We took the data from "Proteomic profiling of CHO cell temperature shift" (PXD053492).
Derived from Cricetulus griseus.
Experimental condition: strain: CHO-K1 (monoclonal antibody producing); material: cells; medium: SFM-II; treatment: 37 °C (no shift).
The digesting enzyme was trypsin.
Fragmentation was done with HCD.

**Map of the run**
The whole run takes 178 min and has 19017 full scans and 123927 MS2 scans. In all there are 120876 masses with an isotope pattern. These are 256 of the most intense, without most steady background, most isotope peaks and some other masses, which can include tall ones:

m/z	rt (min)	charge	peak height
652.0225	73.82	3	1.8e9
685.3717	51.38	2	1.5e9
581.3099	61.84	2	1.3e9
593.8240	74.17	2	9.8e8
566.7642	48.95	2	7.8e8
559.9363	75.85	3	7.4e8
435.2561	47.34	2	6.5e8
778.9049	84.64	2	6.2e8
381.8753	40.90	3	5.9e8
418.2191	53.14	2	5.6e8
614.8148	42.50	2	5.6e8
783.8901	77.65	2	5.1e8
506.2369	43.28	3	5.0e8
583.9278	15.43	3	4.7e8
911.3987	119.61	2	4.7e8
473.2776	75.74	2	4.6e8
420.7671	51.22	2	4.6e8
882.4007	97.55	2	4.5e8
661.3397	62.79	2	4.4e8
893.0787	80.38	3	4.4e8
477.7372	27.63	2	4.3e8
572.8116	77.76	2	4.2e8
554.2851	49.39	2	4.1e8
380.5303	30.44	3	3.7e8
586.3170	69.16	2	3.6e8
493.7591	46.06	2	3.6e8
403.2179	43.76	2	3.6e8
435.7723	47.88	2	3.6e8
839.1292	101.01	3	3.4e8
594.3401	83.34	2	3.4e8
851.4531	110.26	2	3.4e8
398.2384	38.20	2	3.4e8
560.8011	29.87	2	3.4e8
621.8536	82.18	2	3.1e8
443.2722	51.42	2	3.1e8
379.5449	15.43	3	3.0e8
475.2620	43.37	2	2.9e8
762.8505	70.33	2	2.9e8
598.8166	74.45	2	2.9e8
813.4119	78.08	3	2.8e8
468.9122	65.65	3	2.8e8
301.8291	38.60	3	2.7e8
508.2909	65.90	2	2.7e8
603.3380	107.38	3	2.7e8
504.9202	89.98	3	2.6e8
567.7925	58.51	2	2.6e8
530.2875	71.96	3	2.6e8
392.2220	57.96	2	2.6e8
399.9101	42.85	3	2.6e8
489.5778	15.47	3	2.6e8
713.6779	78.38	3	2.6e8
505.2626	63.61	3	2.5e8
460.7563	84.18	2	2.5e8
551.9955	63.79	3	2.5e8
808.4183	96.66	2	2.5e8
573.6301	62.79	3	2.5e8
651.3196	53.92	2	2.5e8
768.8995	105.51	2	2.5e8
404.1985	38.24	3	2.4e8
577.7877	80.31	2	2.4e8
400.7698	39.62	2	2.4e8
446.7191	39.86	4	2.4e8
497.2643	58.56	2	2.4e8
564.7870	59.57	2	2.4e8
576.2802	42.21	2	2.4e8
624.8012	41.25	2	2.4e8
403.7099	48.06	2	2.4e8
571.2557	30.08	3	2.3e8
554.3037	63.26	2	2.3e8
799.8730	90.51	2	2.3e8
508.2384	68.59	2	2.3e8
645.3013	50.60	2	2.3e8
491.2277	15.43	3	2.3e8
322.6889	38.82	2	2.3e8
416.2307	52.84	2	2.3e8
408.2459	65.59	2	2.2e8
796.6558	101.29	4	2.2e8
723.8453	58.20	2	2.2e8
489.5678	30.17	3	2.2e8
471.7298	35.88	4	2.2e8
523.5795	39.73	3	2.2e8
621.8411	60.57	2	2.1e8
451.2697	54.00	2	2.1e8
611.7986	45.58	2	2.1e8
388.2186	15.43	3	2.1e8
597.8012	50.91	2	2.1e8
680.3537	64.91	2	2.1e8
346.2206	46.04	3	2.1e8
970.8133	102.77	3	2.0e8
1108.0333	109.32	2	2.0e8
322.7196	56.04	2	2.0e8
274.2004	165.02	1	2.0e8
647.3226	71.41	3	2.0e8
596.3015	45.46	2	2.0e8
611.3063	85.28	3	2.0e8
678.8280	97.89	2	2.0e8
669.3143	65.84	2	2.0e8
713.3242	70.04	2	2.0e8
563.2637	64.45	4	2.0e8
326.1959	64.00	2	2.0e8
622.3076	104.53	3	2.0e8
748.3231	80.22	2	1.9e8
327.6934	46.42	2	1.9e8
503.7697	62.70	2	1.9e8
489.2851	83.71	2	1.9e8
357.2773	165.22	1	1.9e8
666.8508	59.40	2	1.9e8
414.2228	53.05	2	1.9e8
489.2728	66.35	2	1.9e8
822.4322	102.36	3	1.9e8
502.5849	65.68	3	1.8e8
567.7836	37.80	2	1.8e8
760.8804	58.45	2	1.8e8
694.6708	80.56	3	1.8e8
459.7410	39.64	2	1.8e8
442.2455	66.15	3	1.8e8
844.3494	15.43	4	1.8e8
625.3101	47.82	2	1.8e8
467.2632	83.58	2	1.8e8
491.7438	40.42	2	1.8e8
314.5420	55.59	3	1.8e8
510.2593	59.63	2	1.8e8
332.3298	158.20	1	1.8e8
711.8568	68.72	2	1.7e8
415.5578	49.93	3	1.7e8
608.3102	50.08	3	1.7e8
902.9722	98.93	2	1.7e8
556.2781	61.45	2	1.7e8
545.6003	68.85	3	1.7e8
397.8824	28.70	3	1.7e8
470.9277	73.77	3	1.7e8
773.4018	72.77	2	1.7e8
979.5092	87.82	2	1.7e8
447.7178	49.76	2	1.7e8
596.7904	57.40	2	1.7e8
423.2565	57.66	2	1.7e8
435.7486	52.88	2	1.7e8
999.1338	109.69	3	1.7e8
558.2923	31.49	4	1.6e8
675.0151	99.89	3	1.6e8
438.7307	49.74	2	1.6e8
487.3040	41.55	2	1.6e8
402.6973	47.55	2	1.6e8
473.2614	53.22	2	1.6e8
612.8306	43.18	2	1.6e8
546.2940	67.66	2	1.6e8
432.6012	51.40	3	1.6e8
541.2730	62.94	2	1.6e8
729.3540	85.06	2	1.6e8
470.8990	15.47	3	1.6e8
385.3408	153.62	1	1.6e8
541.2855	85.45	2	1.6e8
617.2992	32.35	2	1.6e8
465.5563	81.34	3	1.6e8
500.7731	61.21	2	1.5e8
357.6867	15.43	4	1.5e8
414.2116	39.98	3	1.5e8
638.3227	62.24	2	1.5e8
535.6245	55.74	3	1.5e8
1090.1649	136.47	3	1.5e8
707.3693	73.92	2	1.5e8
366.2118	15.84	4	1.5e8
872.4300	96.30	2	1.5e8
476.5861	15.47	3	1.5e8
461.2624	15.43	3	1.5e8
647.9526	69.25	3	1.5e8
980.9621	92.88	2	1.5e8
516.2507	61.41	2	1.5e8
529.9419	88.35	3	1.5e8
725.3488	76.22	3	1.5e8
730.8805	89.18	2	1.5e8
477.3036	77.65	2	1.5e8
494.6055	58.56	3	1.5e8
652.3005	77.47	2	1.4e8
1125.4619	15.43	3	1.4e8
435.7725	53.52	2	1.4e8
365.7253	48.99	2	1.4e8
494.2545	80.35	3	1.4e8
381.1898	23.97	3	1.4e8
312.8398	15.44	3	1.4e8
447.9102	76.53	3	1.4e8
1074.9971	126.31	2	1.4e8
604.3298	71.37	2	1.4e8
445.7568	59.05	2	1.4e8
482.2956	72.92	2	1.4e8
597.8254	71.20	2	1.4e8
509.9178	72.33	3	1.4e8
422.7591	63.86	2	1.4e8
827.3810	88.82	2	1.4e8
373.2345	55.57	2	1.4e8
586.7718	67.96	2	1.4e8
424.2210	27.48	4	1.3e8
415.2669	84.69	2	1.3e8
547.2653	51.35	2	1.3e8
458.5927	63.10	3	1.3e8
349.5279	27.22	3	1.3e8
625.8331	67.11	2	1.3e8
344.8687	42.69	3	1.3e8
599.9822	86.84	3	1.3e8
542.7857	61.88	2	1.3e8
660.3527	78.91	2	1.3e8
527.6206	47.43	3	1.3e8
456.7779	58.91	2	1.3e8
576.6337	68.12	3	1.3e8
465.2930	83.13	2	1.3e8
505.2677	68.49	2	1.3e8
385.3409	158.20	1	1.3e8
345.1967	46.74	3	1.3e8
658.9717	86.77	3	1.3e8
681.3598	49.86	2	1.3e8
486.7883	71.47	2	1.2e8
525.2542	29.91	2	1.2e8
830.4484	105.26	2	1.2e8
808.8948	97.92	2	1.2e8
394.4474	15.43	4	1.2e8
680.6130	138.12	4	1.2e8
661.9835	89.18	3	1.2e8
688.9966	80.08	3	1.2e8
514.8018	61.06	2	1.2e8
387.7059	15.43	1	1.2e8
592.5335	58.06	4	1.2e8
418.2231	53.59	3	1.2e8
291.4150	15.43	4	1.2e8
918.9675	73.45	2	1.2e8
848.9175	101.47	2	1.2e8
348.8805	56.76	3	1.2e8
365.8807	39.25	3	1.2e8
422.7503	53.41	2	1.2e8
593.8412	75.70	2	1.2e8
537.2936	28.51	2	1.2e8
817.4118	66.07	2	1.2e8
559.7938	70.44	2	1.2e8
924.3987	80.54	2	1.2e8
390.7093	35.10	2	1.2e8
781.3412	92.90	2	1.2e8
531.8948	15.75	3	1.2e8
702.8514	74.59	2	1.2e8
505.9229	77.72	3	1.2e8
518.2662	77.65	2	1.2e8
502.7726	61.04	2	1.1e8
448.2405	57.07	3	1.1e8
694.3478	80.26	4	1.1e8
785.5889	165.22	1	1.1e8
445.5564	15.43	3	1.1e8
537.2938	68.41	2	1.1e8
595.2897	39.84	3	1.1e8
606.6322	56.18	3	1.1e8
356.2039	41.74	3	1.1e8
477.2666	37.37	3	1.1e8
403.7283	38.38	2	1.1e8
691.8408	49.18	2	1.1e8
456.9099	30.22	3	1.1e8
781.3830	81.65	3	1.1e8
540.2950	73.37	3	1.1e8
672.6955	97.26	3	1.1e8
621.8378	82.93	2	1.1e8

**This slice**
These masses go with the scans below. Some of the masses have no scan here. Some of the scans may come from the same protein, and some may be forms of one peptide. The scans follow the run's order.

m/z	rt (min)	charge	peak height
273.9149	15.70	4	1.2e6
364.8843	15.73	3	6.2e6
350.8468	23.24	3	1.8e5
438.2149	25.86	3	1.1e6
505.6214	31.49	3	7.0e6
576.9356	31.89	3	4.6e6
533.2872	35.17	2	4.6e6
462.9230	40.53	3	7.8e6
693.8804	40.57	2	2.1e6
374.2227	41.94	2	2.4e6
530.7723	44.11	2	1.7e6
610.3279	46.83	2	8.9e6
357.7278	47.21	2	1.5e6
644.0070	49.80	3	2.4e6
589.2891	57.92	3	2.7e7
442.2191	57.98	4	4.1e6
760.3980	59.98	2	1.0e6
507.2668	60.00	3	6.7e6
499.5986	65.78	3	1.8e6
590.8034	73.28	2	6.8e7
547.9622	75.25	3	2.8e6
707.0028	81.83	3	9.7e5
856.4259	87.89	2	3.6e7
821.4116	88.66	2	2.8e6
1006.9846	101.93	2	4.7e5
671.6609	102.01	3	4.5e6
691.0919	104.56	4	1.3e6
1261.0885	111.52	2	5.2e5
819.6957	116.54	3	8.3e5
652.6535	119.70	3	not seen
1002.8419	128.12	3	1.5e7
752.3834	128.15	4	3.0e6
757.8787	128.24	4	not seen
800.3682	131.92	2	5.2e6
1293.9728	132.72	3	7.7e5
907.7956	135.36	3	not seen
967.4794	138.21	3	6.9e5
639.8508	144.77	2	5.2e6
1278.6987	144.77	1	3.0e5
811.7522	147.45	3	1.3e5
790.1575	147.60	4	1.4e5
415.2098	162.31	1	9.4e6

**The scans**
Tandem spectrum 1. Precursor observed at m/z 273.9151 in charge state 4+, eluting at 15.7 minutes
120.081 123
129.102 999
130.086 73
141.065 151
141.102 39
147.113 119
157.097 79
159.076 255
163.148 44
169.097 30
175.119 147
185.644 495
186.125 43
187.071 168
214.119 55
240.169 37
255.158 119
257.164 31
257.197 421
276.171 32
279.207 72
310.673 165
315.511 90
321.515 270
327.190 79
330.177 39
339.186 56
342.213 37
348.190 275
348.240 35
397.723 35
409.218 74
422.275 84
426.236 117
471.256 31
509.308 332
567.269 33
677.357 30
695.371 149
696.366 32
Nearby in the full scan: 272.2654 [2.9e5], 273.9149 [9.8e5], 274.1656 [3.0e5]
Sequences that fit:
- LKGVGESFKK (confidence 0.99)
Peaks accounted for:
* 147.113 = y1
* 422.275 = y3
* 509.308 = y4
* 255.158 = y4 2+
* 695.371 = y6
* 348.190 = y6 2+
* 397.723 = y7 2+
* 426.236 = y8 2+
* 327.190 = y9 3+
* 129.102 = y1-H2O
* 130.086 = y1-NH3
* 257.197 = y2-H2O
* 310.673 = y5-H2O 2+
* 677.357 = y6-H2O
* 339.186 = y6-H2O 2+
* 141.102 = b3-H2O 2+
* 214.119 = int GVG
* 342.213 = int KGVG
* 120.081 = Imm-F

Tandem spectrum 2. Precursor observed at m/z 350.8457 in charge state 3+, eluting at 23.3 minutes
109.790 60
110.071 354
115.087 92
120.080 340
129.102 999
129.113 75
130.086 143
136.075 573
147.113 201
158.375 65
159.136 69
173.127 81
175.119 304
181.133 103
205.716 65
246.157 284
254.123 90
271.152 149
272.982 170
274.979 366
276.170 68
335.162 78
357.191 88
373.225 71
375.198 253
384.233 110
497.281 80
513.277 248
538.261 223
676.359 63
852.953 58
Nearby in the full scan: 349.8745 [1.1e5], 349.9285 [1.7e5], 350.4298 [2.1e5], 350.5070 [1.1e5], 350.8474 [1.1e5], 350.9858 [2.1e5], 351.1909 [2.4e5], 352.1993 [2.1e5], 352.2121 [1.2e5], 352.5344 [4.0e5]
Sequences that fit:
- NRLEYEAR (confidence 0.90)
Peaks accounted for:
* 175.119 = y1
* 246.157 = y2
* 375.198 = y3
* 538.261 = y4
* 271.152 = b2
* 384.233 = b3
* 513.277 = b4
* 357.191 = y3-H2O
* 254.123 = b2-NH3
* 129.113 = Imm-R
* 136.075 = Imm-Y

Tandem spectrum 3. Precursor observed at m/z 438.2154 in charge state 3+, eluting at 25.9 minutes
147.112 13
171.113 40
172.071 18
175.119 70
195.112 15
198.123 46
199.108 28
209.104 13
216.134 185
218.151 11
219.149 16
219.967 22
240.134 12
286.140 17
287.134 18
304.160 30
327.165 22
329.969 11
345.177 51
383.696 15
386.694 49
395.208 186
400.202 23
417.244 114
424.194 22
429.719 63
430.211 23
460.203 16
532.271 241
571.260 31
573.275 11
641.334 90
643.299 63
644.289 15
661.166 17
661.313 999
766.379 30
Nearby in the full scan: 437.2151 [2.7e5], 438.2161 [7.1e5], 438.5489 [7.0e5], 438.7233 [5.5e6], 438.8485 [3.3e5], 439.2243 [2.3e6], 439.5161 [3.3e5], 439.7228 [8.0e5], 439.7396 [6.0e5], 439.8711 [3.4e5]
Sequences that fit:
- HATNFTPSGQPR (confidence 0.90)
Peaks accounted for:
* 175.119 = y1
* 641.334 = y6
* 209.104 = b2
* 424.194 = b4
* 571.260 = b5
* 286.140 = b5 2+

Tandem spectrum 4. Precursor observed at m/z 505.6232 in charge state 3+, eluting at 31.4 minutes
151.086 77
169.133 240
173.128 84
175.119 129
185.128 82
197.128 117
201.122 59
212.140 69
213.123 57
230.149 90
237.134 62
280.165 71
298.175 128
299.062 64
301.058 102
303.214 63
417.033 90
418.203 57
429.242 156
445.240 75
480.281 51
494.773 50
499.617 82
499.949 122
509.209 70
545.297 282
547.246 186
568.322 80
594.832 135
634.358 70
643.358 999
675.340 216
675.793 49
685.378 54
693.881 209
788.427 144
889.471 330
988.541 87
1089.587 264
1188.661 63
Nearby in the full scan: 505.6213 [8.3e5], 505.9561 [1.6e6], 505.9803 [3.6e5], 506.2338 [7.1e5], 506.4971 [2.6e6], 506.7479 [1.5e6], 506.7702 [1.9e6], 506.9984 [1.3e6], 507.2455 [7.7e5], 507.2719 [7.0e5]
Sequences that fit:
- KTPVTVTLKENER (confidence 0.99)
Peaks accounted for:
* 175.119 = y1
* 418.203 = y3
* 547.246 = y4
* 675.340 = y5
* 788.427 = y6
* 889.471 = y7
* 445.240 = y7 2+
* 988.541 = y8
* 494.773 = y8 2+
* 1089.587 = y9
* 545.297 = y9 2+
* 1188.661 = y10
* 594.832 = y10 2+
* 643.358 = y11 2+
* 429.242 = y11 3+
* 693.881 = y12 2+
* 230.149 = b2
* 634.358 = y11-H2O 2+
* 212.140 = b2-H2O
* 213.123 = b2-NH3
* 499.617 = p-H2O 3+
* 499.949 = p-NH3 3+
* 169.133 = int PV-CO
* 173.128 = int VT-CO
* 197.128 = int PV
* 201.122 = int VT
* 280.165 = int TPV-H2O
* 298.175 = int TPV

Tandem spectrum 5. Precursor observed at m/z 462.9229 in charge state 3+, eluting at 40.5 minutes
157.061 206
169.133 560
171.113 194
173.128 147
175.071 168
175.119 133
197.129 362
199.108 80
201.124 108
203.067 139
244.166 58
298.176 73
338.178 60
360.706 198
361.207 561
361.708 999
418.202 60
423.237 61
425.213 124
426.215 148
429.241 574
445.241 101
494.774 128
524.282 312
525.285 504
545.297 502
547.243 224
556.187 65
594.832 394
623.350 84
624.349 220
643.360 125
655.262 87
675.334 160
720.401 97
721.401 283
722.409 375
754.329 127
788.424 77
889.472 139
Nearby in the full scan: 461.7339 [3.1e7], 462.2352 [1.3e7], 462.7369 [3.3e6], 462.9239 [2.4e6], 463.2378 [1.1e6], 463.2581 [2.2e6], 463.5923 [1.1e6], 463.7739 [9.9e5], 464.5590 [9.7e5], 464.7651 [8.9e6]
Compared with scan 4, the neutral mass is about 128.10 Da lighter. Shared peaks include scan 4's y6, y7, y7 2+, y8 2+, y9 2+, y10 2+, y11 2+ and y11 3+.
Sequences that fit:
- TPVTVTLKENER (confidence 0.99)
Peaks accounted for:
* 175.119 = y1
* 418.202 = y3
* 547.243 = y4
* 675.334 = y5
* 338.178 = y5 2+
* 788.424 = y6
* 889.472 = y7
* 445.241 = y7 2+
* 494.774 = y8 2+
* 545.297 = y9 2+
* 594.832 = y10 2+
* 643.360 = y11 2+
* 429.241 = y11 3+
* 199.108 = b2
* 298.176 = b3
* 171.113 = a2
Probable co-eluting peptide: SDPVVSYR (2+, m/z 461.73): b2 203.067, y3 425.213, y4 524.282, y5 623.350, y6 720.401

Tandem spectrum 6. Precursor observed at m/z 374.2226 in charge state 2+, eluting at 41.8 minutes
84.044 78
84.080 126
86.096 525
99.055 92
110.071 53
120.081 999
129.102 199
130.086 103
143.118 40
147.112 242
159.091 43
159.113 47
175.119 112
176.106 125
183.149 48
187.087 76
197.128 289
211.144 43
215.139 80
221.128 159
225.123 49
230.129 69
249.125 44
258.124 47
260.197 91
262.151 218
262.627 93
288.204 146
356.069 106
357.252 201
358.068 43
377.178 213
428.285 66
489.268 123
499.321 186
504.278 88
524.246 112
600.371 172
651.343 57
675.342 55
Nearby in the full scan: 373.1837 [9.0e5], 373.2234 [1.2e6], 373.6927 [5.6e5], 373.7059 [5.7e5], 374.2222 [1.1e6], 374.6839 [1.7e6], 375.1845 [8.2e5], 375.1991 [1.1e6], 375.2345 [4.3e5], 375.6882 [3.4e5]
Sequences that fit:
- FTAAPLK (confidence 0.99)
Peaks accounted for:
* 147.112 = y1
* 260.197 = y2
* 357.252 = y3
* 428.285 = y4
* 499.321 = y5
* 600.371 = y6
* 249.125 = b2
* 129.102 = y1-H2O
* 130.086 = y1-NH3
* 221.128 = a2
* 183.149 = int PL-CO
* 211.144 = int PL
* 84.080 = Imm-K-NH3
* 86.096 = Imm-L/I
* 120.081 = Imm-F

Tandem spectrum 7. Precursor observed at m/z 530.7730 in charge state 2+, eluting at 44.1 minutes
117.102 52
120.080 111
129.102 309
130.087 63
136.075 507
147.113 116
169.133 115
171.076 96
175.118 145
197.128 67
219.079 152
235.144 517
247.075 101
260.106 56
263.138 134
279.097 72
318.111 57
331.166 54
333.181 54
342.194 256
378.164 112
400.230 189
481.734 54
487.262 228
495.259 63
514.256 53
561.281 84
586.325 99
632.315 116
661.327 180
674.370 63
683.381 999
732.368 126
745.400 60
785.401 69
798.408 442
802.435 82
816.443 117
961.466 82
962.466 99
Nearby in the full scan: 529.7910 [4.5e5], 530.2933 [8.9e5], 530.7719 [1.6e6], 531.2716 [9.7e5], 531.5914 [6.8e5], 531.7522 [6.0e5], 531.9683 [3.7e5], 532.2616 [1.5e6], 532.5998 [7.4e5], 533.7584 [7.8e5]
Sequences that fit:
- VYDPVSPQR (confidence 0.99)
Peaks accounted for:
* 175.118 = y1
* 400.230 = y3
* 487.262 = y4
* 586.325 = y5
* 683.381 = y6
* 342.194 = y6 2+
* 798.408 = y7
* 961.466 = y8
* 263.138 = b2
* 378.164 = b3
* 235.144 = a2
* 169.133 = int PV-CO
* 197.128 = int PV
* 279.097 = int YD
* 136.075 = Imm-Y
* 962.466 = y8 M+1

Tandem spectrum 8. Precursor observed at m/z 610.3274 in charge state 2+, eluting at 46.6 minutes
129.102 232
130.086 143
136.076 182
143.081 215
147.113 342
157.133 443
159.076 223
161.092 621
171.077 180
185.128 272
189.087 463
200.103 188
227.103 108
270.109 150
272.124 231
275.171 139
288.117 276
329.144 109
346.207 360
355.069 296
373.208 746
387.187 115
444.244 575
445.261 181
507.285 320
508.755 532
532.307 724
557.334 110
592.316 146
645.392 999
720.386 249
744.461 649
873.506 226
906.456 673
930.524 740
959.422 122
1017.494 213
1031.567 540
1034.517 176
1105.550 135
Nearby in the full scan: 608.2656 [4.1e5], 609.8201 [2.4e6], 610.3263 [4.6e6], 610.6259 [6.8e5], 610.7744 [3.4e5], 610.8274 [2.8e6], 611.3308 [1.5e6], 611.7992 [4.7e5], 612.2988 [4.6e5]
Sequences that fit:
- TSTGEVISVAQK (confidence 0.99)
Peaks accounted for:
* 147.113 = y1
* 275.171 = y2
* 346.207 = y3
* 532.307 = y5
* 645.392 = y6
* 744.461 = y7
* 873.506 = y8
* 930.524 = y9
* 1031.567 = y10
* 189.087 = b2
* 129.102 = y1-H2O
* 130.086 = y1-NH3
* 507.285 = y10-H2O 2+
* 171.077 = b2-H2O
* 272.124 = b3-H2O
* 329.144 = b4-H2O
* 161.092 = a2
* 159.076 = int TG
* 200.103 = int AQ
* 270.109 = int TGE-H2O
* 288.117 = int TGE
* 387.187 = int TGEV

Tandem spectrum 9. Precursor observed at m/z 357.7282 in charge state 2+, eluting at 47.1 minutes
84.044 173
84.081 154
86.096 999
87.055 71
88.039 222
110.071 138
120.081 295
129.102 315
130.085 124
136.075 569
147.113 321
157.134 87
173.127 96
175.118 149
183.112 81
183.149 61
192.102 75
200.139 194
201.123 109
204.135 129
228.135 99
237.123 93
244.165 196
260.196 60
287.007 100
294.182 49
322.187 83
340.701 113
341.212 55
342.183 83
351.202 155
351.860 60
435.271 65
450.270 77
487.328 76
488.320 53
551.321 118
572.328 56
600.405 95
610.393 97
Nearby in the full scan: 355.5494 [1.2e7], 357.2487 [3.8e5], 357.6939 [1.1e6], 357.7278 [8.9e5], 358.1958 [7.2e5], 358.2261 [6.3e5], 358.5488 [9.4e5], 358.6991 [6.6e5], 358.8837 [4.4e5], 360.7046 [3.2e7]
Sequences that fit:
- NLLGIGK (confidence 0.95)
Peaks accounted for:
* 147.113 = y1
* 204.135 = y2
* 487.328 = y5
* 244.165 = y5 2+
* 600.405 = y6
* 228.135 = b2
* 341.212 = b3
* 129.102 = y1-H2O
* 130.085 = y1-NH3
* 551.321 = b6-NH3
* 87.055 = a1
* 200.139 = a2
* 84.081 = Imm-K-NH3
* 86.096 = Imm-L/I

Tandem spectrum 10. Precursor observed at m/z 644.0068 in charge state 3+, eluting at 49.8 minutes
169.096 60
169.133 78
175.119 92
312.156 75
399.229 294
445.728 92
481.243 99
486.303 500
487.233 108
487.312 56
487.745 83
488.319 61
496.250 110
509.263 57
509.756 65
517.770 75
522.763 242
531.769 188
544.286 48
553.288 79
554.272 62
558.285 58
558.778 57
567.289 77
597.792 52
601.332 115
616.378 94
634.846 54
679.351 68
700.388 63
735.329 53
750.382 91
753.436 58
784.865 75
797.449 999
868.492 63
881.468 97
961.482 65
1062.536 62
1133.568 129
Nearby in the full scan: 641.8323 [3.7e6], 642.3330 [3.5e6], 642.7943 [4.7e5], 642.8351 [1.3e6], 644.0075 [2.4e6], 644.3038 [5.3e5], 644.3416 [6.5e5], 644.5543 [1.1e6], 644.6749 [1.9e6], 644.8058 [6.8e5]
Sequences that fit:
- APEQRPAPNTAPVDPTLR (confidence 0.99)
Peaks accounted for:
* 175.119 = y1
* 486.303 = y4
* 601.332 = y5
* 700.388 = y6
* 797.449 = y7
* 399.229 = y7 2+
* 868.492 = y8
* 881.468 = y16 2+
* 169.096 = b2
* 679.351 = b6
* 750.382 = b7
* 961.482 = b9
* 481.243 = b9 2+
* 1062.536 = b10
* 531.769 = b10 2+
* 1133.568 = b11
* 567.289 = b11 2+
* 522.763 = b10-H2O 2+
* 558.285 = b11-H2O 2+
* 558.778 = b11-NH3 2+
* 312.156 = int PVD

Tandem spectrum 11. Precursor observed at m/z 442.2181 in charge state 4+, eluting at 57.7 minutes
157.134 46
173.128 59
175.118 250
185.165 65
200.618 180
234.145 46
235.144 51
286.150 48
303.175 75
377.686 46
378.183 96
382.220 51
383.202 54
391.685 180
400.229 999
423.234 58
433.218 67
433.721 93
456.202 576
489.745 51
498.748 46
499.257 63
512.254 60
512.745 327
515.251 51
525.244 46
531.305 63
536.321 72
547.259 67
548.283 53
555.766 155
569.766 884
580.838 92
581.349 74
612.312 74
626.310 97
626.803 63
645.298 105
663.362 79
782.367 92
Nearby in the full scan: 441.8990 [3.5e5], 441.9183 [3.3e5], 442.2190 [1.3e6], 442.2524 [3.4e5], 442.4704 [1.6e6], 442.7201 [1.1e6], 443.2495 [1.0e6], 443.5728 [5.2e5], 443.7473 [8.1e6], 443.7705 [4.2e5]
Sequences that fit:
- DRFPEHELNIDPQR (confidence 0.99)
Peaks accounted for:
* 175.118 = y1
* 303.175 = y2
* 400.229 = y3
* 200.618 = y3 2+
* 515.251 = y4
* 645.298 = b5
* 391.685 = b6 2+
* 456.202 = b7 2+
* 512.745 = b8 2+
* 569.766 = b9 2+
* 626.310 = b10 2+
* 286.150 = y2-NH3
* 382.220 = y3-H2O
* 383.202 = y3-NH3

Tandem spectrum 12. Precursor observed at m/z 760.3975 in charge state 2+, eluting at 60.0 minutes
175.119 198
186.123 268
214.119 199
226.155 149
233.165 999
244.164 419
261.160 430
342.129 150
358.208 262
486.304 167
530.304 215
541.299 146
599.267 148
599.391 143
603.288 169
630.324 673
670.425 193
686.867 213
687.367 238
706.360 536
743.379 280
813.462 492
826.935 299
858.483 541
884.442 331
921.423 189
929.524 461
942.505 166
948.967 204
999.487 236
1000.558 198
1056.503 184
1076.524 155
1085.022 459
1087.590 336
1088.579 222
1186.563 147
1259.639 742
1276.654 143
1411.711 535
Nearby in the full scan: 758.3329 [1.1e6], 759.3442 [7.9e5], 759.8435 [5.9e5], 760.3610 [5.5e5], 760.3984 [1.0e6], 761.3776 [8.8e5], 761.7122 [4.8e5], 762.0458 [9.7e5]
Sequences that fit:
- FLGDSAAGMAIKNPK (confidence 0.99)
Peaks accounted for:
* 244.164 = y2
* 358.208 = y3
* 486.304 = y4
* 599.391 = y5
* 670.425 = y6
* 858.483 = y8
* 929.524 = y9
* 1000.558 = y10
* 1087.590 = y11
* 1259.639 = y13
* 630.324 = y13 2+
* 686.867 = y14 2+
* 261.160 = b2
* 921.423 = b10
* 226.155 = y2-H2O
* 233.165 = a2
* 687.367 = y14 2+ M+1
Probable co-eluting peptide: IGNTEDGALPKEDEPSVGQVAR (3+, m/z 761.38): y1 175.119, y5 530.304, y8 813.462, y9 942.505, y11 1186.563, y13 1411.711

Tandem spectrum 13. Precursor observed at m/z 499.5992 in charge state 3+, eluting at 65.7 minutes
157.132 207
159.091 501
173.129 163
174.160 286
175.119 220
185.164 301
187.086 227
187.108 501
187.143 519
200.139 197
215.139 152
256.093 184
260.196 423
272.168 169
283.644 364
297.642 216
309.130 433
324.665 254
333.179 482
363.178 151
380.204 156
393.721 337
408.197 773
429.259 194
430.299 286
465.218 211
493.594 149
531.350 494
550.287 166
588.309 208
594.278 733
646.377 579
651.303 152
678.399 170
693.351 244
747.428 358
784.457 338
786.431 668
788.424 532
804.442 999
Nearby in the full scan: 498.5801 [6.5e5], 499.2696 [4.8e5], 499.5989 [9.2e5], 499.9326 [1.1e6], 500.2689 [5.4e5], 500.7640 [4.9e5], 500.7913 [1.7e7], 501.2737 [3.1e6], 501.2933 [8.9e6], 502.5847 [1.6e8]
Sequences that fit:
- GNHVWVGTDTGILK (confidence 0.99)
Peaks accounted for:
* 260.196 = y2
* 187.143 = y3 2+
* 430.299 = y4
* 531.350 = y5
* 646.377 = y6
* 747.428 = y7
* 804.442 = y8
* 309.130 = b3
* 408.197 = b4
* 594.278 = b5
* 297.642 = b5 2+
* 693.351 = b6
* 786.431 = y8-H2O
* 393.721 = y8-H2O 2+
* 380.204 = a4
* 493.594 = p-H2O 3+
* 159.091 = Imm-W

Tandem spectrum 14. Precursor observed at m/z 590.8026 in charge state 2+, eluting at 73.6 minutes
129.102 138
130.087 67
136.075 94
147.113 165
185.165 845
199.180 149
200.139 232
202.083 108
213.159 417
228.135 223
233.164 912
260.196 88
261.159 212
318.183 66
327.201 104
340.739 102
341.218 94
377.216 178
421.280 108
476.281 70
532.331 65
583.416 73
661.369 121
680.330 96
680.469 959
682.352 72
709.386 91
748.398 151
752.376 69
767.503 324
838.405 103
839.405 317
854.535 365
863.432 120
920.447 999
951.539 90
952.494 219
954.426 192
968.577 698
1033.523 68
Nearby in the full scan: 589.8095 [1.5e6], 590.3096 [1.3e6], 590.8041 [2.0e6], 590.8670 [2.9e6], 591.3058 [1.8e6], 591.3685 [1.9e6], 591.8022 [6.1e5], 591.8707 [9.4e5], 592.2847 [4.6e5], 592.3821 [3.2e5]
Relative to scan 12, this peptide measures about 339.19 Da lighter. Recurring here: scan 12's b2. Shifted by that mass: that scan's y4 to 147.113 (y1 here), y5 to 260.196 (y2 here), y10 to 661.369 (y7 here), y11 to 748.398 (y8 here), y13 to 920.447 (y10 here).
Sequences that fit:
- FLGDSAAGMAIK (confidence 0.99)
Peaks accounted for:
* 147.113 = y1
* 260.196 = y2
* 661.369 = y7
* 748.398 = y8
* 863.432 = y9
* 920.447 = y10
* 1033.523 = y11
* 261.159 = b2
* 318.183 = b3
* 129.102 = y1-H2O
* 130.087 = y1-NH3
* 233.164 = a2
Probable co-eluting peptide: VLNSSPPLIIK (2+, m/z 590.87): b2 213.159, b3 327.201, y5 583.416, y6 680.469, y7 767.503, y8 854.535, y9 968.577

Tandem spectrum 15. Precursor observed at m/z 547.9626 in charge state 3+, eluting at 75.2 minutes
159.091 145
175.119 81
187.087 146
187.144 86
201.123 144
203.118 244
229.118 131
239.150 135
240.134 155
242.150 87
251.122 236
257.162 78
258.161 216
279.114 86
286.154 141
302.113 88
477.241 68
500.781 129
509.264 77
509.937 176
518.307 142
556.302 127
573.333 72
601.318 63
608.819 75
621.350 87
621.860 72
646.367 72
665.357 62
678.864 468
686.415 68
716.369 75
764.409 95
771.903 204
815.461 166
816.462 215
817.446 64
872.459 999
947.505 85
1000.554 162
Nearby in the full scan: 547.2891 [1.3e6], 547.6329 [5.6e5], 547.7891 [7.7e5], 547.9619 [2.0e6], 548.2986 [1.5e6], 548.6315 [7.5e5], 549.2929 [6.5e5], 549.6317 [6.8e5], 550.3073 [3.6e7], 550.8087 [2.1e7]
Sequences that fit:
- VWDLQKPEQPVFR (confidence 0.99)
Peaks accounted for:
* 175.119 = y1
* 518.307 = y4
* 646.367 = y5
* 872.459 = y7
* 1000.554 = y8
* 500.781 = y8 2+
* 621.350 = y10 2+
* 678.864 = y11 2+
* 771.903 = y12 2+
* 286.154 = b2
* 556.302 = y9-NH3 2+
* 258.161 = a2
* 201.123 = int DL-CO
* 229.118 = int DL
* 242.150 = int LQ
* 257.162 = int QK
* 302.113 = int WD
* 159.091 = Imm-W

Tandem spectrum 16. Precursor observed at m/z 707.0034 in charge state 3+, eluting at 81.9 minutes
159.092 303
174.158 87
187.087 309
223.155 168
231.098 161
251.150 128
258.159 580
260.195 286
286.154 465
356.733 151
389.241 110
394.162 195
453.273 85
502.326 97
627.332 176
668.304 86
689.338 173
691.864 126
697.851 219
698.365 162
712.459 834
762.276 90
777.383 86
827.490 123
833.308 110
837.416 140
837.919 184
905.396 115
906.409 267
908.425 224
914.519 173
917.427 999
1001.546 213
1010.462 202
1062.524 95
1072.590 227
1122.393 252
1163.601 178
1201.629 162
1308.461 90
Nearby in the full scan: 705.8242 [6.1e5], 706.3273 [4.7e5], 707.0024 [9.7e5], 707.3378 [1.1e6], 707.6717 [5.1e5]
Sequences that fit:
- VWC(+57.02)DNDKEASSDPLLELK (confidence 0.99)
Peaks accounted for:
* 260.195 = y2
* 389.241 = y3
* 502.326 = y4
* 712.459 = y6
* 356.733 = y6 2+
* 827.490 = y7
* 914.519 = y8
* 1001.546 = y9
* 1072.590 = y10
* 1201.629 = y11
* 837.416 = y15 2+
* 917.427 = y16 2+
* 1010.462 = y17 2+
* 286.154 = b2
* 908.425 = y16-H2O 2+
* 258.159 = a2
* 453.273 = int PLLE
* 159.092 = Imm-W
* 837.919 = y15 2+ M+1

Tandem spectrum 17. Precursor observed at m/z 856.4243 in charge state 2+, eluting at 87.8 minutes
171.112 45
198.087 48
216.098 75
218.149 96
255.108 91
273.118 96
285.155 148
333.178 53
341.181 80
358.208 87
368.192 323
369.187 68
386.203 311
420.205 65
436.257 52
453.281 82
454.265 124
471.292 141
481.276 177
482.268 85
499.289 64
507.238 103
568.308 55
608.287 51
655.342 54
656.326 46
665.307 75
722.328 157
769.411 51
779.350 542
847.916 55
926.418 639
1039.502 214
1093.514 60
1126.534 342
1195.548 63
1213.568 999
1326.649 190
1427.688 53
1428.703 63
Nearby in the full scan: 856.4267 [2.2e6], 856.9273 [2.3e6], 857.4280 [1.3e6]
Sequences that fit:
- LGNTISSLFGGGTSSDAK (confidence 0.99)
Peaks accounted for:
* 218.149 = y2
* 333.178 = y3
* 420.205 = y4
* 507.238 = y5
* 608.287 = y6
* 665.307 = y7
* 722.328 = y8
* 779.350 = y9
* 926.418 = y10
* 1039.502 = y11
* 1126.534 = y12
* 1213.568 = y13
* 1326.649 = y14
* 1427.688 = y15
* 171.112 = b2
* 285.155 = b3
* 386.203 = b4
* 499.289 = b5
* 1195.548 = y13-H2O
* 368.192 = b4-H2O
* 481.276 = b5-H2O
* 568.308 = b6-H2O
* 655.342 = b7-H2O
* 656.326 = b7-NH3
* 769.411 = b8-NH3
* 358.208 = a4
* 471.292 = a5
* 847.916 = p-NH3 2+
* 198.087 = int NT-H2O
* 216.098 = int NT
* 255.108 = int GNT-H2O
* 273.118 = int GNT
* 1428.703 = y15 M+1

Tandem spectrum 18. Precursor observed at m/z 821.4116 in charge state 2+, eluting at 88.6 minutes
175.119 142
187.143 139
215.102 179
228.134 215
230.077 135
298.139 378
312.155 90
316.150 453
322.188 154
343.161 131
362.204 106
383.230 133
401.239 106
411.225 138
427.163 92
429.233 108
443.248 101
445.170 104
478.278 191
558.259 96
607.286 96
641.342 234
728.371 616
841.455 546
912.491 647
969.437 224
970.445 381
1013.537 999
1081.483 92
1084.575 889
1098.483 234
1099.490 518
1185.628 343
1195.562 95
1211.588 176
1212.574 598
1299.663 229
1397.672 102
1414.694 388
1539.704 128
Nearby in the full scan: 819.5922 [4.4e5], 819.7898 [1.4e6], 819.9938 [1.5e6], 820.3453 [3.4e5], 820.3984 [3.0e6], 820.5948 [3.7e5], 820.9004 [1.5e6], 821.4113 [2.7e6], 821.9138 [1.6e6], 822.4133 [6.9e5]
Sequences that fit:
- INDNTATALSYGVFR (confidence 0.99)
Peaks accounted for:
* 175.119 = y1
* 322.188 = y2
* 478.278 = y4
* 641.342 = y5
* 728.371 = y6
* 841.455 = y7
* 912.491 = y8
* 1013.537 = y9
* 1084.575 = y10
* 1185.628 = y11
* 1299.663 = y12
* 1414.694 = y13
* 228.134 = b2
* 343.161 = b3
* 1397.672 = y13-NH3
* 230.077 = int ND
* 445.170 = int NDNT

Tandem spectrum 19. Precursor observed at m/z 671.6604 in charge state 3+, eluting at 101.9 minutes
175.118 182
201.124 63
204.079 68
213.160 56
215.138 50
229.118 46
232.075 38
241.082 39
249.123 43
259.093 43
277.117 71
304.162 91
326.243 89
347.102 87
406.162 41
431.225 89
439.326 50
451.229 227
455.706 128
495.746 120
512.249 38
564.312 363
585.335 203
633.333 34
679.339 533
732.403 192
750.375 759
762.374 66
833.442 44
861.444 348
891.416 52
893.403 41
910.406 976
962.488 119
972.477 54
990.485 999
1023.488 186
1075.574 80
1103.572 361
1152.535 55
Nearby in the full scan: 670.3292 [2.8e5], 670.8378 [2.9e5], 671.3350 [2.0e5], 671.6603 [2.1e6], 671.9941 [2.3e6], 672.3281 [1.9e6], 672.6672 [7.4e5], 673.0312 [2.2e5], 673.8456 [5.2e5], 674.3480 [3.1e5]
Sequences that fit:
- VTRVEFEELC(+57.02)ADLFER (confidence 0.99)
Peaks accounted for:
* 175.118 = y1
* 304.162 = y2
* 451.229 = y3
* 564.312 = y4
* 679.339 = y5
* 750.375 = y6
* 910.406 = y7
* 455.706 = y7 2+
* 1023.488 = y8
* 512.249 = y8 2+
* 1152.535 = y9
* 201.124 = b2
* 585.335 = b5
* 732.403 = b6
* 861.444 = b7
* 431.225 = b7 2+
* 990.485 = b8
* 495.746 = b8 2+
* 1103.572 = b9
* 972.477 = b8-H2O
* 962.488 = a8
* 1075.574 = a9
* 204.079 = int C(+57.02)A-CO
* 229.118 = int VE
* 232.075 = int C(+57.02)A
* 241.082 = int EE-H2O
* 249.123 = int EF-CO
* 259.093 = int EE
* 277.117 = int EF
* 347.102 = int C(+57.02)AD
* 406.162 = int EFE

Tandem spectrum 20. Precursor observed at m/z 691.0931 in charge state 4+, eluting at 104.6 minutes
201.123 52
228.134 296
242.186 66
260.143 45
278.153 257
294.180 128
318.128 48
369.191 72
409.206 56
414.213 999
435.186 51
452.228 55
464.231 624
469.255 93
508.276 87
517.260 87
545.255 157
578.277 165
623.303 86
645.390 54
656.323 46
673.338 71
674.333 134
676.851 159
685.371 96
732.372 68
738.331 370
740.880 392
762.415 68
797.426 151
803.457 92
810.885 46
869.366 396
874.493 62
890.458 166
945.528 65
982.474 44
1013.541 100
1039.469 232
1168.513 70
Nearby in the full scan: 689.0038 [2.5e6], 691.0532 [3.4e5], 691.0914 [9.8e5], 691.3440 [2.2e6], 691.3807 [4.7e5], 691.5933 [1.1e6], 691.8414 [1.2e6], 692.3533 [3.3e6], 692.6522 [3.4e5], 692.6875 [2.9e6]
Sequences that fit:
- LKTVLSANADHMAQIEGLMDDVDFK (confidence 0.99)
Peaks accounted for:
* 294.180 = y2
* 409.206 = y3
* 508.276 = y4
* 623.303 = y5
* 738.331 = y6
* 869.366 = y7
* 435.186 = y7 2+
* 1039.469 = y9
* 1168.513 = y10
* 242.186 = b2
* 676.851 = b13 2+
* 740.880 = b14 2+
* 797.426 = b15 2+
* 890.458 = b17 2+
* 732.372 = b14-NH3 2+
* 201.123 = int TV
Probable co-eluting peptide: SKLEDIANAALAASAVTQVAK (3+, m/z 691.05): y6 645.390, y8 803.457, y9 874.493, y10 945.528

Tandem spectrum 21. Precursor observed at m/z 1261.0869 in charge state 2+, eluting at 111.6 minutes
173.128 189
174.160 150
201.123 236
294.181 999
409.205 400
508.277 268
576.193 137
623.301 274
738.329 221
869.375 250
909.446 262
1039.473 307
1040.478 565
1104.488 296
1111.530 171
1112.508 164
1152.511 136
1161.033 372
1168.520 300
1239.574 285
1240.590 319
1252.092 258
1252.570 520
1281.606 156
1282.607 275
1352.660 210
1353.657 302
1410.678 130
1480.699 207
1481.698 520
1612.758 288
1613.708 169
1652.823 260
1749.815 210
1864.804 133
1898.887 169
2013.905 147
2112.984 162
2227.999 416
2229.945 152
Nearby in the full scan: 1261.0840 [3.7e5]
Against scan 20, this peptide measures about 240.18 Da lighter. Shared peaks include that scan's y2, y3, y4, y5, y6, y7, y9 and y10.
Sequences that fit:
- TVLSANADHMAQ(+0.98)IEGLMDDVDFK (confidence 0.80)
Peaks accounted for:
* 294.181 = y2
* 409.205 = y3
* 508.277 = y4
* 623.301 = y5
* 738.329 = y6
* 869.375 = y7
* 1039.473 = y9
* 1168.520 = y10
* 1281.606 = y11
* 1481.698 = y13
* 1749.815 = y15
* 1864.804 = y16
* 1104.488 = y20 2+
* 1161.033 = y21 2+
* 201.123 = b2
* 909.446 = b9
* 1040.478 = b10
* 1111.530 = b11
* 1353.657 = b13
* 1652.823 = b16
* 1898.887 = b18
* 2013.905 = b19
* 2112.984 = b20
* 2227.999 = b21
* 1152.511 = y21-NH3 2+
* 173.128 = a2
* 1252.092 = p-H2O 2+
* 1252.570 = p-NH3 2+

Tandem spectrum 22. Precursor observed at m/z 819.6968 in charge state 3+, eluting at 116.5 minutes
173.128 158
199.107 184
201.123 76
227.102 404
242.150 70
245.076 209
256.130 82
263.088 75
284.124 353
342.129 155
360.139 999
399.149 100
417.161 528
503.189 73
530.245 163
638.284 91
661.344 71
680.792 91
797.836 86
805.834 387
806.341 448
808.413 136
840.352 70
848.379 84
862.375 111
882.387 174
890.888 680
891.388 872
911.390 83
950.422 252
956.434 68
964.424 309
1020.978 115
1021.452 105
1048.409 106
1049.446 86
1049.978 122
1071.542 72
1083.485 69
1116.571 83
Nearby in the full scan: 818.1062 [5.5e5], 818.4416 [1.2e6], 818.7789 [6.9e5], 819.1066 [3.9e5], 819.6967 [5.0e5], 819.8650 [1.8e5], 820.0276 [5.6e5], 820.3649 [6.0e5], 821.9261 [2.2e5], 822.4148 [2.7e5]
Sequences that fit:
- YSHDFNFHINYGDLGFLGPED (confidence 0.99)
Peaks accounted for:
* 263.088 = y2
* 360.139 = y3
* 417.161 = y4
* 530.245 = y5
* 503.189 = b4
* 638.284 = b10 2+
* 805.834 = b13 2+
* 862.375 = b14 2+
* 890.888 = b15 2+
* 964.424 = b16 2+
* 245.076 = y2-H2O
* 342.129 = y3-H2O
* 399.149 = y4-H2O
* 199.107 = int PE-CO
* 227.102 = int PE
* 284.124 = int GPE
* 806.341 = b13 2+ M+1
* 891.388 = b15 2+ M+1

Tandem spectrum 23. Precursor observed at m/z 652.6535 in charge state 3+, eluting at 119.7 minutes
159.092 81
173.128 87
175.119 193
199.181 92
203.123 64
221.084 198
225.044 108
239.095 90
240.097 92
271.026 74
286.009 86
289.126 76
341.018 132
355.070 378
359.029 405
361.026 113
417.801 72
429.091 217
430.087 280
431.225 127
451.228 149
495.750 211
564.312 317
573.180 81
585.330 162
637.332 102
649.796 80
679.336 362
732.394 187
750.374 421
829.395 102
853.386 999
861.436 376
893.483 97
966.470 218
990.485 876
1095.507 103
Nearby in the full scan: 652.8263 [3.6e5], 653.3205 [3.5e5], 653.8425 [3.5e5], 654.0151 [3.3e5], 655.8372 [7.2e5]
Against scan 19, the neutral mass is about 57.02 Da lighter. Recurring here: scan 19's b7 2+, b8, b8 2+, y1, y3, y4, y5 and y6. Shifted by that mass: scan 19's y7 to 853.386, y8 to 966.470, y9 to 1095.507.
Sequences that fit:
- VTRVEFEELCADLFER (confidence 0.99)
Peaks accounted for:
* 175.119 = y1
* 451.228 = y3
* 564.312 = y4
* 679.336 = y5
* 750.374 = y6
* 853.386 = y7
* 966.470 = y8
* 1095.507 = y9
* 585.330 = b5
* 732.394 = b6
* 861.436 = b7
* 431.225 = b7 2+
* 990.485 = b8
* 495.750 = b8 2+
* 173.128 = a2

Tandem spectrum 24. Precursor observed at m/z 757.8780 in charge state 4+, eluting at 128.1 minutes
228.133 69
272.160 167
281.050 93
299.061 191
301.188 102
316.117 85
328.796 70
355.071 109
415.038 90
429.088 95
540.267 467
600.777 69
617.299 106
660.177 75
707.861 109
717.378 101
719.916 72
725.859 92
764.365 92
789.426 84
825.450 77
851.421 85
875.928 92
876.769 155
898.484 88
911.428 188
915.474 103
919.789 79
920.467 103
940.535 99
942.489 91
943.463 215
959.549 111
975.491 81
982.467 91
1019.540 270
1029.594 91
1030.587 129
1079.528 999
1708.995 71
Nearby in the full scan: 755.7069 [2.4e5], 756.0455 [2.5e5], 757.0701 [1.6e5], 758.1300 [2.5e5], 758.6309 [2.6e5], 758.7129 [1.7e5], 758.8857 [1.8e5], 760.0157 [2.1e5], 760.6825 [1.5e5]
Sequences that fit:
- SLAEDFAEQPIKDAVITVPAFFNQAER + a sodium ion in place of a proton (+21.982 Da) (site open) (confidence 0.40)
Peaks accounted for:
* 617.299 = y5
* 764.365 = y6
* 911.428 = y7
* 982.467 = y8
* 1079.528 = y9
* 540.267 = y9 2+
* 1019.540 = y18 2+
* 876.769 = y23 3+
* 919.789 = y24 3+
* 943.463 = y25 3+
* 272.160 = b3
* 975.491 = b18 2+

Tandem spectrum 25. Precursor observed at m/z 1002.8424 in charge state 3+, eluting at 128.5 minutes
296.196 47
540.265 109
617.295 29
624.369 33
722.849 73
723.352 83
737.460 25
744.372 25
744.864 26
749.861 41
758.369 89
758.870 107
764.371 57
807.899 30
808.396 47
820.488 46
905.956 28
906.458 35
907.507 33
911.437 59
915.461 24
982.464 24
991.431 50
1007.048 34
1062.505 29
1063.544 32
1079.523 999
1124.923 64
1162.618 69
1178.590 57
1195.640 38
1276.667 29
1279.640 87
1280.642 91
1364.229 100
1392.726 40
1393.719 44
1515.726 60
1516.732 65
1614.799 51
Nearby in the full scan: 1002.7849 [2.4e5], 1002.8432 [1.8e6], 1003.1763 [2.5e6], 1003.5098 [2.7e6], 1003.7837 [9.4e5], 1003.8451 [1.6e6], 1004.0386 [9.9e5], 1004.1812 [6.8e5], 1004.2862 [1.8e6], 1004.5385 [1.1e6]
Sequences that fit:
- SLAEDFAEQPIKDAVITVPAFFNQAER (confidence 0.90)
Peaks accounted for:
* 617.295 = y5
* 764.371 = y6
* 911.437 = y7
* 982.464 = y8
* 1079.523 = y9
* 540.265 = y9 2+
* 1178.590 = y10
* 1279.640 = y11
* 1392.726 = y12
* 991.431 = b9
* 722.849 = b13 2+
* 1515.726 = b14
* 758.369 = b14 2+
* 1614.799 = b15
* 807.899 = b15 2+
* 1062.505 = y9-NH3
* 749.861 = b14-NH3 2+
* 905.956 = b17-H2O 2+
* 906.458 = b17-NH3 2+
* 624.369 = int PIKDAV
* 723.352 = b13 2+ M+1
* 758.870 = b14 2+ M+1
* 808.396 = b15 2+ M+1
* 1280.642 = y11 M+1
* 1393.719 = y12 M+1
* 1516.732 = b14 M+1

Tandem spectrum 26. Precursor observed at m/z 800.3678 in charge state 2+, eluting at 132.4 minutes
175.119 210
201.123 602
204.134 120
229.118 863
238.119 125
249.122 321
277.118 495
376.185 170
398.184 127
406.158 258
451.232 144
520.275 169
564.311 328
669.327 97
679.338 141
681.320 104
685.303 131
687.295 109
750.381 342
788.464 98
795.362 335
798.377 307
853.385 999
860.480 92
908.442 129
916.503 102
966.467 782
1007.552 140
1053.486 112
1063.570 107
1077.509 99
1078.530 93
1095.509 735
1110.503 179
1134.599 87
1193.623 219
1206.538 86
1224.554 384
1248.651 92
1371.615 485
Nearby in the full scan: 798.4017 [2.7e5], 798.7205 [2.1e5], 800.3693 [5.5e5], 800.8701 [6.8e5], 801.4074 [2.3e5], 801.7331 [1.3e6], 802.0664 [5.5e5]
Against scan 23, the neutral mass is about 356.22 Da lighter. Shared peaks include that scan's y1, y3, y4, y5, y6, y7, y8 and y9. Moved by the same mass: scan 23's b5 to 229.118 (b2 here), b6 to 376.185 (b3 here).
Sequences that fit:
- VEFEELCADLFER (confidence 0.99)
Peaks accounted for:
* 175.119 = y1
* 451.232 = y3
* 564.311 = y4
* 679.338 = y5
* 750.381 = y6
* 853.385 = y7
* 966.467 = y8
* 1095.509 = y9
* 1224.554 = y10
* 1371.615 = y11
* 229.118 = b2
* 376.185 = b3
* 1077.509 = y9-H2O
* 1206.538 = y10-H2O
* 201.123 = a2
* 249.122 = int EF-CO
* 277.118 = int EF
* 406.158 = int EFE

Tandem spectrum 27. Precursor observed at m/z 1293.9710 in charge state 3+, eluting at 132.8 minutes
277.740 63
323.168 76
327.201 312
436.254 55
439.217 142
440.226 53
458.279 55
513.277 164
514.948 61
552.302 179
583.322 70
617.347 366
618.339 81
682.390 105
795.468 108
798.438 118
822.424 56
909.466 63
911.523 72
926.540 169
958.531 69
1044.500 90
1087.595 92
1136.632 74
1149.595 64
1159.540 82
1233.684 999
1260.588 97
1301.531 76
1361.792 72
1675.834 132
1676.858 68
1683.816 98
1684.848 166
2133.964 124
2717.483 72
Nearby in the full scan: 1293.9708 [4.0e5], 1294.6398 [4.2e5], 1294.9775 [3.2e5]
Sequences that fit:
- VQVWPGPSGYSSLTALENSTEGEQQPPQLFVLYEK isolated at M+1 (confidence 0.50)
Peaks accounted for:
* 439.217 = y3
* 552.302 = y4
* 798.438 = y6
* 911.523 = y7
* 1136.632 = y9
* 1233.684 = y10
* 617.347 = y10 2+
* 1683.816 = y31 2+
* 327.201 = b3
* 513.277 = b4
* 323.168 = int QPP
* 436.254 = int PPQL
* 440.226 = int VWPG
* 583.322 = int PPQLF
* 682.390 = int PPQLFV

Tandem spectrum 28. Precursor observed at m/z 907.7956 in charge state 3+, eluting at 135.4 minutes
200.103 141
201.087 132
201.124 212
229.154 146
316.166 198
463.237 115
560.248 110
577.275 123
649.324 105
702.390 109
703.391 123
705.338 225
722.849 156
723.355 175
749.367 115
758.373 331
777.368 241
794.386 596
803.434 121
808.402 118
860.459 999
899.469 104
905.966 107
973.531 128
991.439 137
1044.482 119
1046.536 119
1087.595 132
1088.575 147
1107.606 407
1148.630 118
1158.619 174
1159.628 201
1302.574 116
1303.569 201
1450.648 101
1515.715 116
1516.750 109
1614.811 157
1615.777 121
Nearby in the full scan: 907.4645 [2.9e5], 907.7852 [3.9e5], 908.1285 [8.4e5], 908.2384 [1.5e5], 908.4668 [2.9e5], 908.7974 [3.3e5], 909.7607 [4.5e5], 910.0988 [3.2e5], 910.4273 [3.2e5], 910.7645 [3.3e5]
Compared with scan 25, the neutral mass is about 285.14 Da lighter. Shared peaks include that scan's b9, b13 2+, b14 2+ and b15. Moved by the same mass: that scan's y9 to 794.386 (y7 here).
Sequences that fit:
- SLAEDFAEQPIKDAVITVPAFFNQA (confidence 0.90)
Peaks accounted for:
* 794.386 = y7
* 201.124 = b2
* 991.439 = b9
* 722.849 = b13 2+
* 758.373 = b14 2+
* 1614.811 = b15
* 200.103 = y2-H2O
* 201.087 = y2-NH3
* 777.368 = y7-NH3
* 749.367 = b14-H2O 2+
* 905.966 = b17-H2O 2+
* 316.166 = int PAF
* 463.237 = int PAFF
* 577.275 = int PAFFN
* 705.338 = int PAFFNQ
* 723.355 = b13 2+ M+1

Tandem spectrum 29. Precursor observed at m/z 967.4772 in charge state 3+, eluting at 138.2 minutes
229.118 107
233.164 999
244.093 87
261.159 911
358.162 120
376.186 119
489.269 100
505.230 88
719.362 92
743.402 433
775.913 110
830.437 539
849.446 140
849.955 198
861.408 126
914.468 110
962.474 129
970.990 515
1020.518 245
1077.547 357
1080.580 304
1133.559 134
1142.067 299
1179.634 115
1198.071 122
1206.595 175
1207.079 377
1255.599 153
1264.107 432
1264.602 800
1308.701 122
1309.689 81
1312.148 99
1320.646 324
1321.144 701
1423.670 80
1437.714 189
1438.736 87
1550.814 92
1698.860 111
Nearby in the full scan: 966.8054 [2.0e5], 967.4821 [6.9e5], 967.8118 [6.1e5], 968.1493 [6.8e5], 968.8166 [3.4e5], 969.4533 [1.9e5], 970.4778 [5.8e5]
Sequences that fit:
- LFLDEENVNEFLEEVLHSPLTQER (confidence 0.99)
Peaks accounted for:
* 743.402 = y6
* 830.437 = y7
* 1080.580 = y9
* 1179.634 = y10
* 1308.701 = y11
* 1437.714 = y12
* 719.362 = y12 2+
* 1550.814 = y13
* 775.913 = y13 2+
* 849.446 = y14 2+
* 970.990 = y16 2+
* 1020.518 = y17 2+
* 1077.547 = y18 2+
* 1142.067 = y19 2+
* 1206.595 = y20 2+
* 1264.107 = y21 2+
* 1320.646 = y22 2+
* 261.159 = b2
* 489.269 = b4
* 861.408 = b7
* 962.474 = y16-NH3 2+
* 1133.559 = y19-NH3 2+
* 1198.071 = y20-NH3 2+
* 1255.599 = y21-NH3 2+
* 1312.148 = y22-NH3 2+
* 233.164 = a2
* 229.118 = int LD
* 244.093 = int EN
* 358.162 = int LDE
* 376.186 = int FLD
* 505.230 = int FLDE
* 849.955 = y14 2+ M+1
* 1264.602 = y21 2+ M+1
* 1321.144 = y22 2+ M+1

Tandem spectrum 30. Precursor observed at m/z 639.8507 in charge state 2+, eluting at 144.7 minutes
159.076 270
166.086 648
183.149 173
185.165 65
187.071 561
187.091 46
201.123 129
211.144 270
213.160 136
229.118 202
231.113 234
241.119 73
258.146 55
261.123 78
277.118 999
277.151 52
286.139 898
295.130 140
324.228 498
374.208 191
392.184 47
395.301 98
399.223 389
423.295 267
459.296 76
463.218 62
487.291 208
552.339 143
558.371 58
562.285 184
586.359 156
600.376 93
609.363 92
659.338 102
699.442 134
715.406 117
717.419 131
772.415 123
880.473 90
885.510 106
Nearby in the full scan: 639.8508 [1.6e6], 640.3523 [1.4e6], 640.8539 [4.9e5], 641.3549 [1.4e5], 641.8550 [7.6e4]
Sequences that fit:
- DAVIYPILVEF (confidence 0.99)
Peaks accounted for:
* 166.086 = y1
* 295.130 = y2
* 717.419 = y6
* 880.473 = y7
* 187.071 = b2
* 286.139 = b3
* 399.223 = b4
* 562.285 = b5
* 659.338 = b6
* 772.415 = b7
* 885.510 = b8
* 277.118 = y2-H2O
* 159.076 = a2
* 258.146 = a3
* 183.149 = int PI-CO
* 185.165 = int VI-CO
* 201.123 = int VE-CO
* 211.144 = int PI
* 213.160 = int VI
* 229.118 = int VE
* 261.123 = int YP
* 324.228 = int PIL
* 374.208 = int IYP
* 423.295 = int PILV
* 487.291 = int IYPI
* 552.339 = int PILVE

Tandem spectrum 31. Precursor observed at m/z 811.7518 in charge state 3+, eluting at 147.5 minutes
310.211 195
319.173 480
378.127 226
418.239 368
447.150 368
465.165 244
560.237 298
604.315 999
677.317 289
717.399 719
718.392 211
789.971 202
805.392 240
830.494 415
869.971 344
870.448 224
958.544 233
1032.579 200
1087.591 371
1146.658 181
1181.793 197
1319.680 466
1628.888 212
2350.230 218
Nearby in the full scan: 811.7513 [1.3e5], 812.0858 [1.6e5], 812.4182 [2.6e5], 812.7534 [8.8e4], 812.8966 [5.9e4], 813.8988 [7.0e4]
Sequences that fit:
- DDFSLVQPLVTMEQLLWVSGR (confidence 0.99)
Peaks accounted for:
* 319.173 = y3
* 418.239 = y4
* 604.315 = y5
* 717.399 = y6
* 830.494 = y7
* 958.544 = y8
* 1087.591 = y9
* 1319.680 = y11
* 1628.888 = y14
* 378.127 = b3
* 465.165 = b4
* 677.317 = b6
* 869.971 = y15-H2O 2+
* 870.448 = y15-NH3 2+
* 447.150 = b4-H2O
* 560.237 = b5-H2O
* 310.211 = int PLV

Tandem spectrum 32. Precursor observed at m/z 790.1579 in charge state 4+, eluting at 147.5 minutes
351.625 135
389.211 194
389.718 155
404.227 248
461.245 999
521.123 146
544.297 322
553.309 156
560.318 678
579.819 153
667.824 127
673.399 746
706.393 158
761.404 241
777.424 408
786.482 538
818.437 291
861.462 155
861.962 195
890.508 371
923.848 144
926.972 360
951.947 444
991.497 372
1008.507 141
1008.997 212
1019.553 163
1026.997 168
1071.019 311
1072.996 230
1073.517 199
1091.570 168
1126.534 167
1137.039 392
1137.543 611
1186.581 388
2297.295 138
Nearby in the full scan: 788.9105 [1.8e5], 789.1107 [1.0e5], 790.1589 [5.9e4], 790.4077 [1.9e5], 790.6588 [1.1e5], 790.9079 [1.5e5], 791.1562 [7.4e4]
Sequences that fit:
- VPGPVQQALQSAEMSLDEIEQVILVGGATR, carrying a sodium ion in place of a proton (+21.982 Da) at an undetermined site (confidence 0.40)
Peaks accounted for:
* 404.227 = y4
* 461.245 = y5
* 560.318 = y6
* 673.399 = y7
* 786.482 = y8
* 761.404 = y14 2+
* 861.462 = y16 2+
* 926.972 = y17 2+
* 991.497 = y18 2+
* 1026.997 = y19 2+
* 706.393 = b7
* 777.424 = b8
* 890.508 = b9
* 861.962 = y16 2+ M+1

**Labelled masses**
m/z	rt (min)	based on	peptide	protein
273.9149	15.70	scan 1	LKGVGESFKK	a variant or close relative of HYOU1
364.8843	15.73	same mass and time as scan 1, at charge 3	LKGVGESFKK	a variant or close relative of HYOU1
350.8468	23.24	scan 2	NRLEYEAR	Pcyt2
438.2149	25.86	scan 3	HATNFTPSGQPR	Wdr74
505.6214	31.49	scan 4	KTPVTVTLKENER	HYOU1
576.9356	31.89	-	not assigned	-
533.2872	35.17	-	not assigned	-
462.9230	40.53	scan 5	TPVTVTLKENER	HYOU1
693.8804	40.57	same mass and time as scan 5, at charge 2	TPVTVTLKENER	HYOU1
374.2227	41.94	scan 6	FTAAPLK	Mtx1
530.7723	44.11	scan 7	VYDPVSPQR	Wdr74
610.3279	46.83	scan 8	TSTGEVISVAQK	Mtx1
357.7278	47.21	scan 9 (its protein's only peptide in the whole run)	NLLGIGK	GRB2-associated-binding protein 2 (A0A061IG90) (rests on one peptide)
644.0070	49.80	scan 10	APEQRPAPNTAPVDPTLR	Cdc73
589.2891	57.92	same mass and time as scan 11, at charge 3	DRFPEHELNIDPQR	HYOU1
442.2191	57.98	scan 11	DRFPEHELNIDPQR	HYOU1
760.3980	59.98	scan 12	FLGDSAAGMAIKNPK	HYOU1
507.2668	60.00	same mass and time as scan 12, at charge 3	FLGDSAAGMAIKNPK	HYOU1
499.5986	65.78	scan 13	GNHVWVGTDTGILK	Wdr74
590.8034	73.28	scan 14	FLGDSAAGMAIK	HYOU1
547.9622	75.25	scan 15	VWDLQKPEQPVFR	Wdr74
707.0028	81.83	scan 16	VWC(+57.02)DNDKEASSDPLLELK	Wdr74
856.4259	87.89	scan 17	LGNTISSLFGGGTSSDAK	HYOU1
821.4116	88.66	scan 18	INDNTATALSYGVFR	HYOU1
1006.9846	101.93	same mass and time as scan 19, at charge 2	VTRVEFEELC(+57.02)ADLFER	a variant or close relative of HYOU1
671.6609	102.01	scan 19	VTRVEFEELC(+57.02)ADLFER	a variant or close relative of HYOU1
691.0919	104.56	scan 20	LKTVLSANADHMAQIEGLMDDVDFK	HYOU1
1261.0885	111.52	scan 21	TVLSANADHMAQ(+0.98)IEGLMDDVDFK (uncertain)	HYOU1, if the peptide is right
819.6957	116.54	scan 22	YSHDFNFHINYGDLGFLGPED	HYOU1
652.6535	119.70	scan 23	VTRVEFEELCADLFER	a variant or close relative of HYOU1
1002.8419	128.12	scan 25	SLAEDFAEQPIKDAVITVPAFFNQAER	HYOU1
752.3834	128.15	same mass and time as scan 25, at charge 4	SLAEDFAEQPIKDAVITVPAFFNQAER	HYOU1
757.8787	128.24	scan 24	SLAEDFAEQPIKDAVITVPAFFNQAER + a sodium ion in place of a proton (+21.982 Da) (site open) (only a guess)	HYOU1, if the peptide is right
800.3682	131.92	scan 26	VEFEELCADLFER	a variant or close relative of HYOU1
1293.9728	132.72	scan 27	VQVWPGPSGYSSLTALENSTEGEQQPPQLFVLYEK isolated at M+1 (uncertain)	Neu1, if the peptide is right
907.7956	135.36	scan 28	SLAEDFAEQPIKDAVITVPAFFNQA	HYOU1
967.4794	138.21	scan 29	LFLDEENVNEFLEEVLHSPLTQER	Dnaaf2
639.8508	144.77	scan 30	DAVIYPILVEF	HYOU1
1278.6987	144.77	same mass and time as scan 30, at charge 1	DAVIYPILVEF	HYOU1
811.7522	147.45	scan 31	DDFSLVQPLVTMEQLLWVSGR	Neu1
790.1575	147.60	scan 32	VPGPVQQALQSAEMSLDEIEQVILVGGATR with a sodium ion in place of a proton (+21.982 Da) (unlocalised) (only a guess)	HYOU1, if the peptide is right
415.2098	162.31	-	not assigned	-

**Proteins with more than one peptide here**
- Scans 1, 4, 5, 11, 12, 14, 17, 18, 19, 20, 22, 23, 25, 26, 28 and 30: 15 peptides of Hypoxia up-regulated protein 1 (HYOU1, Q60432) or of its close relatives. Scans 21, 24 and 32 may belong here too.
- Scans 3, 7, 13, 15 and 16: 5 peptides of WD repeat-containing protein 74 (Wdr74, G3IHN4). These scans cover residues 8-21, 29-40, 111-128, 157-169 and 209-217 of its 384 residues.
- Scans 6 and 8: 2 peptides of Metaxin-1 (Mtx1, A0A9J7J7U0). These scans cover residues 214-220 and 240-251 of its 499 residues.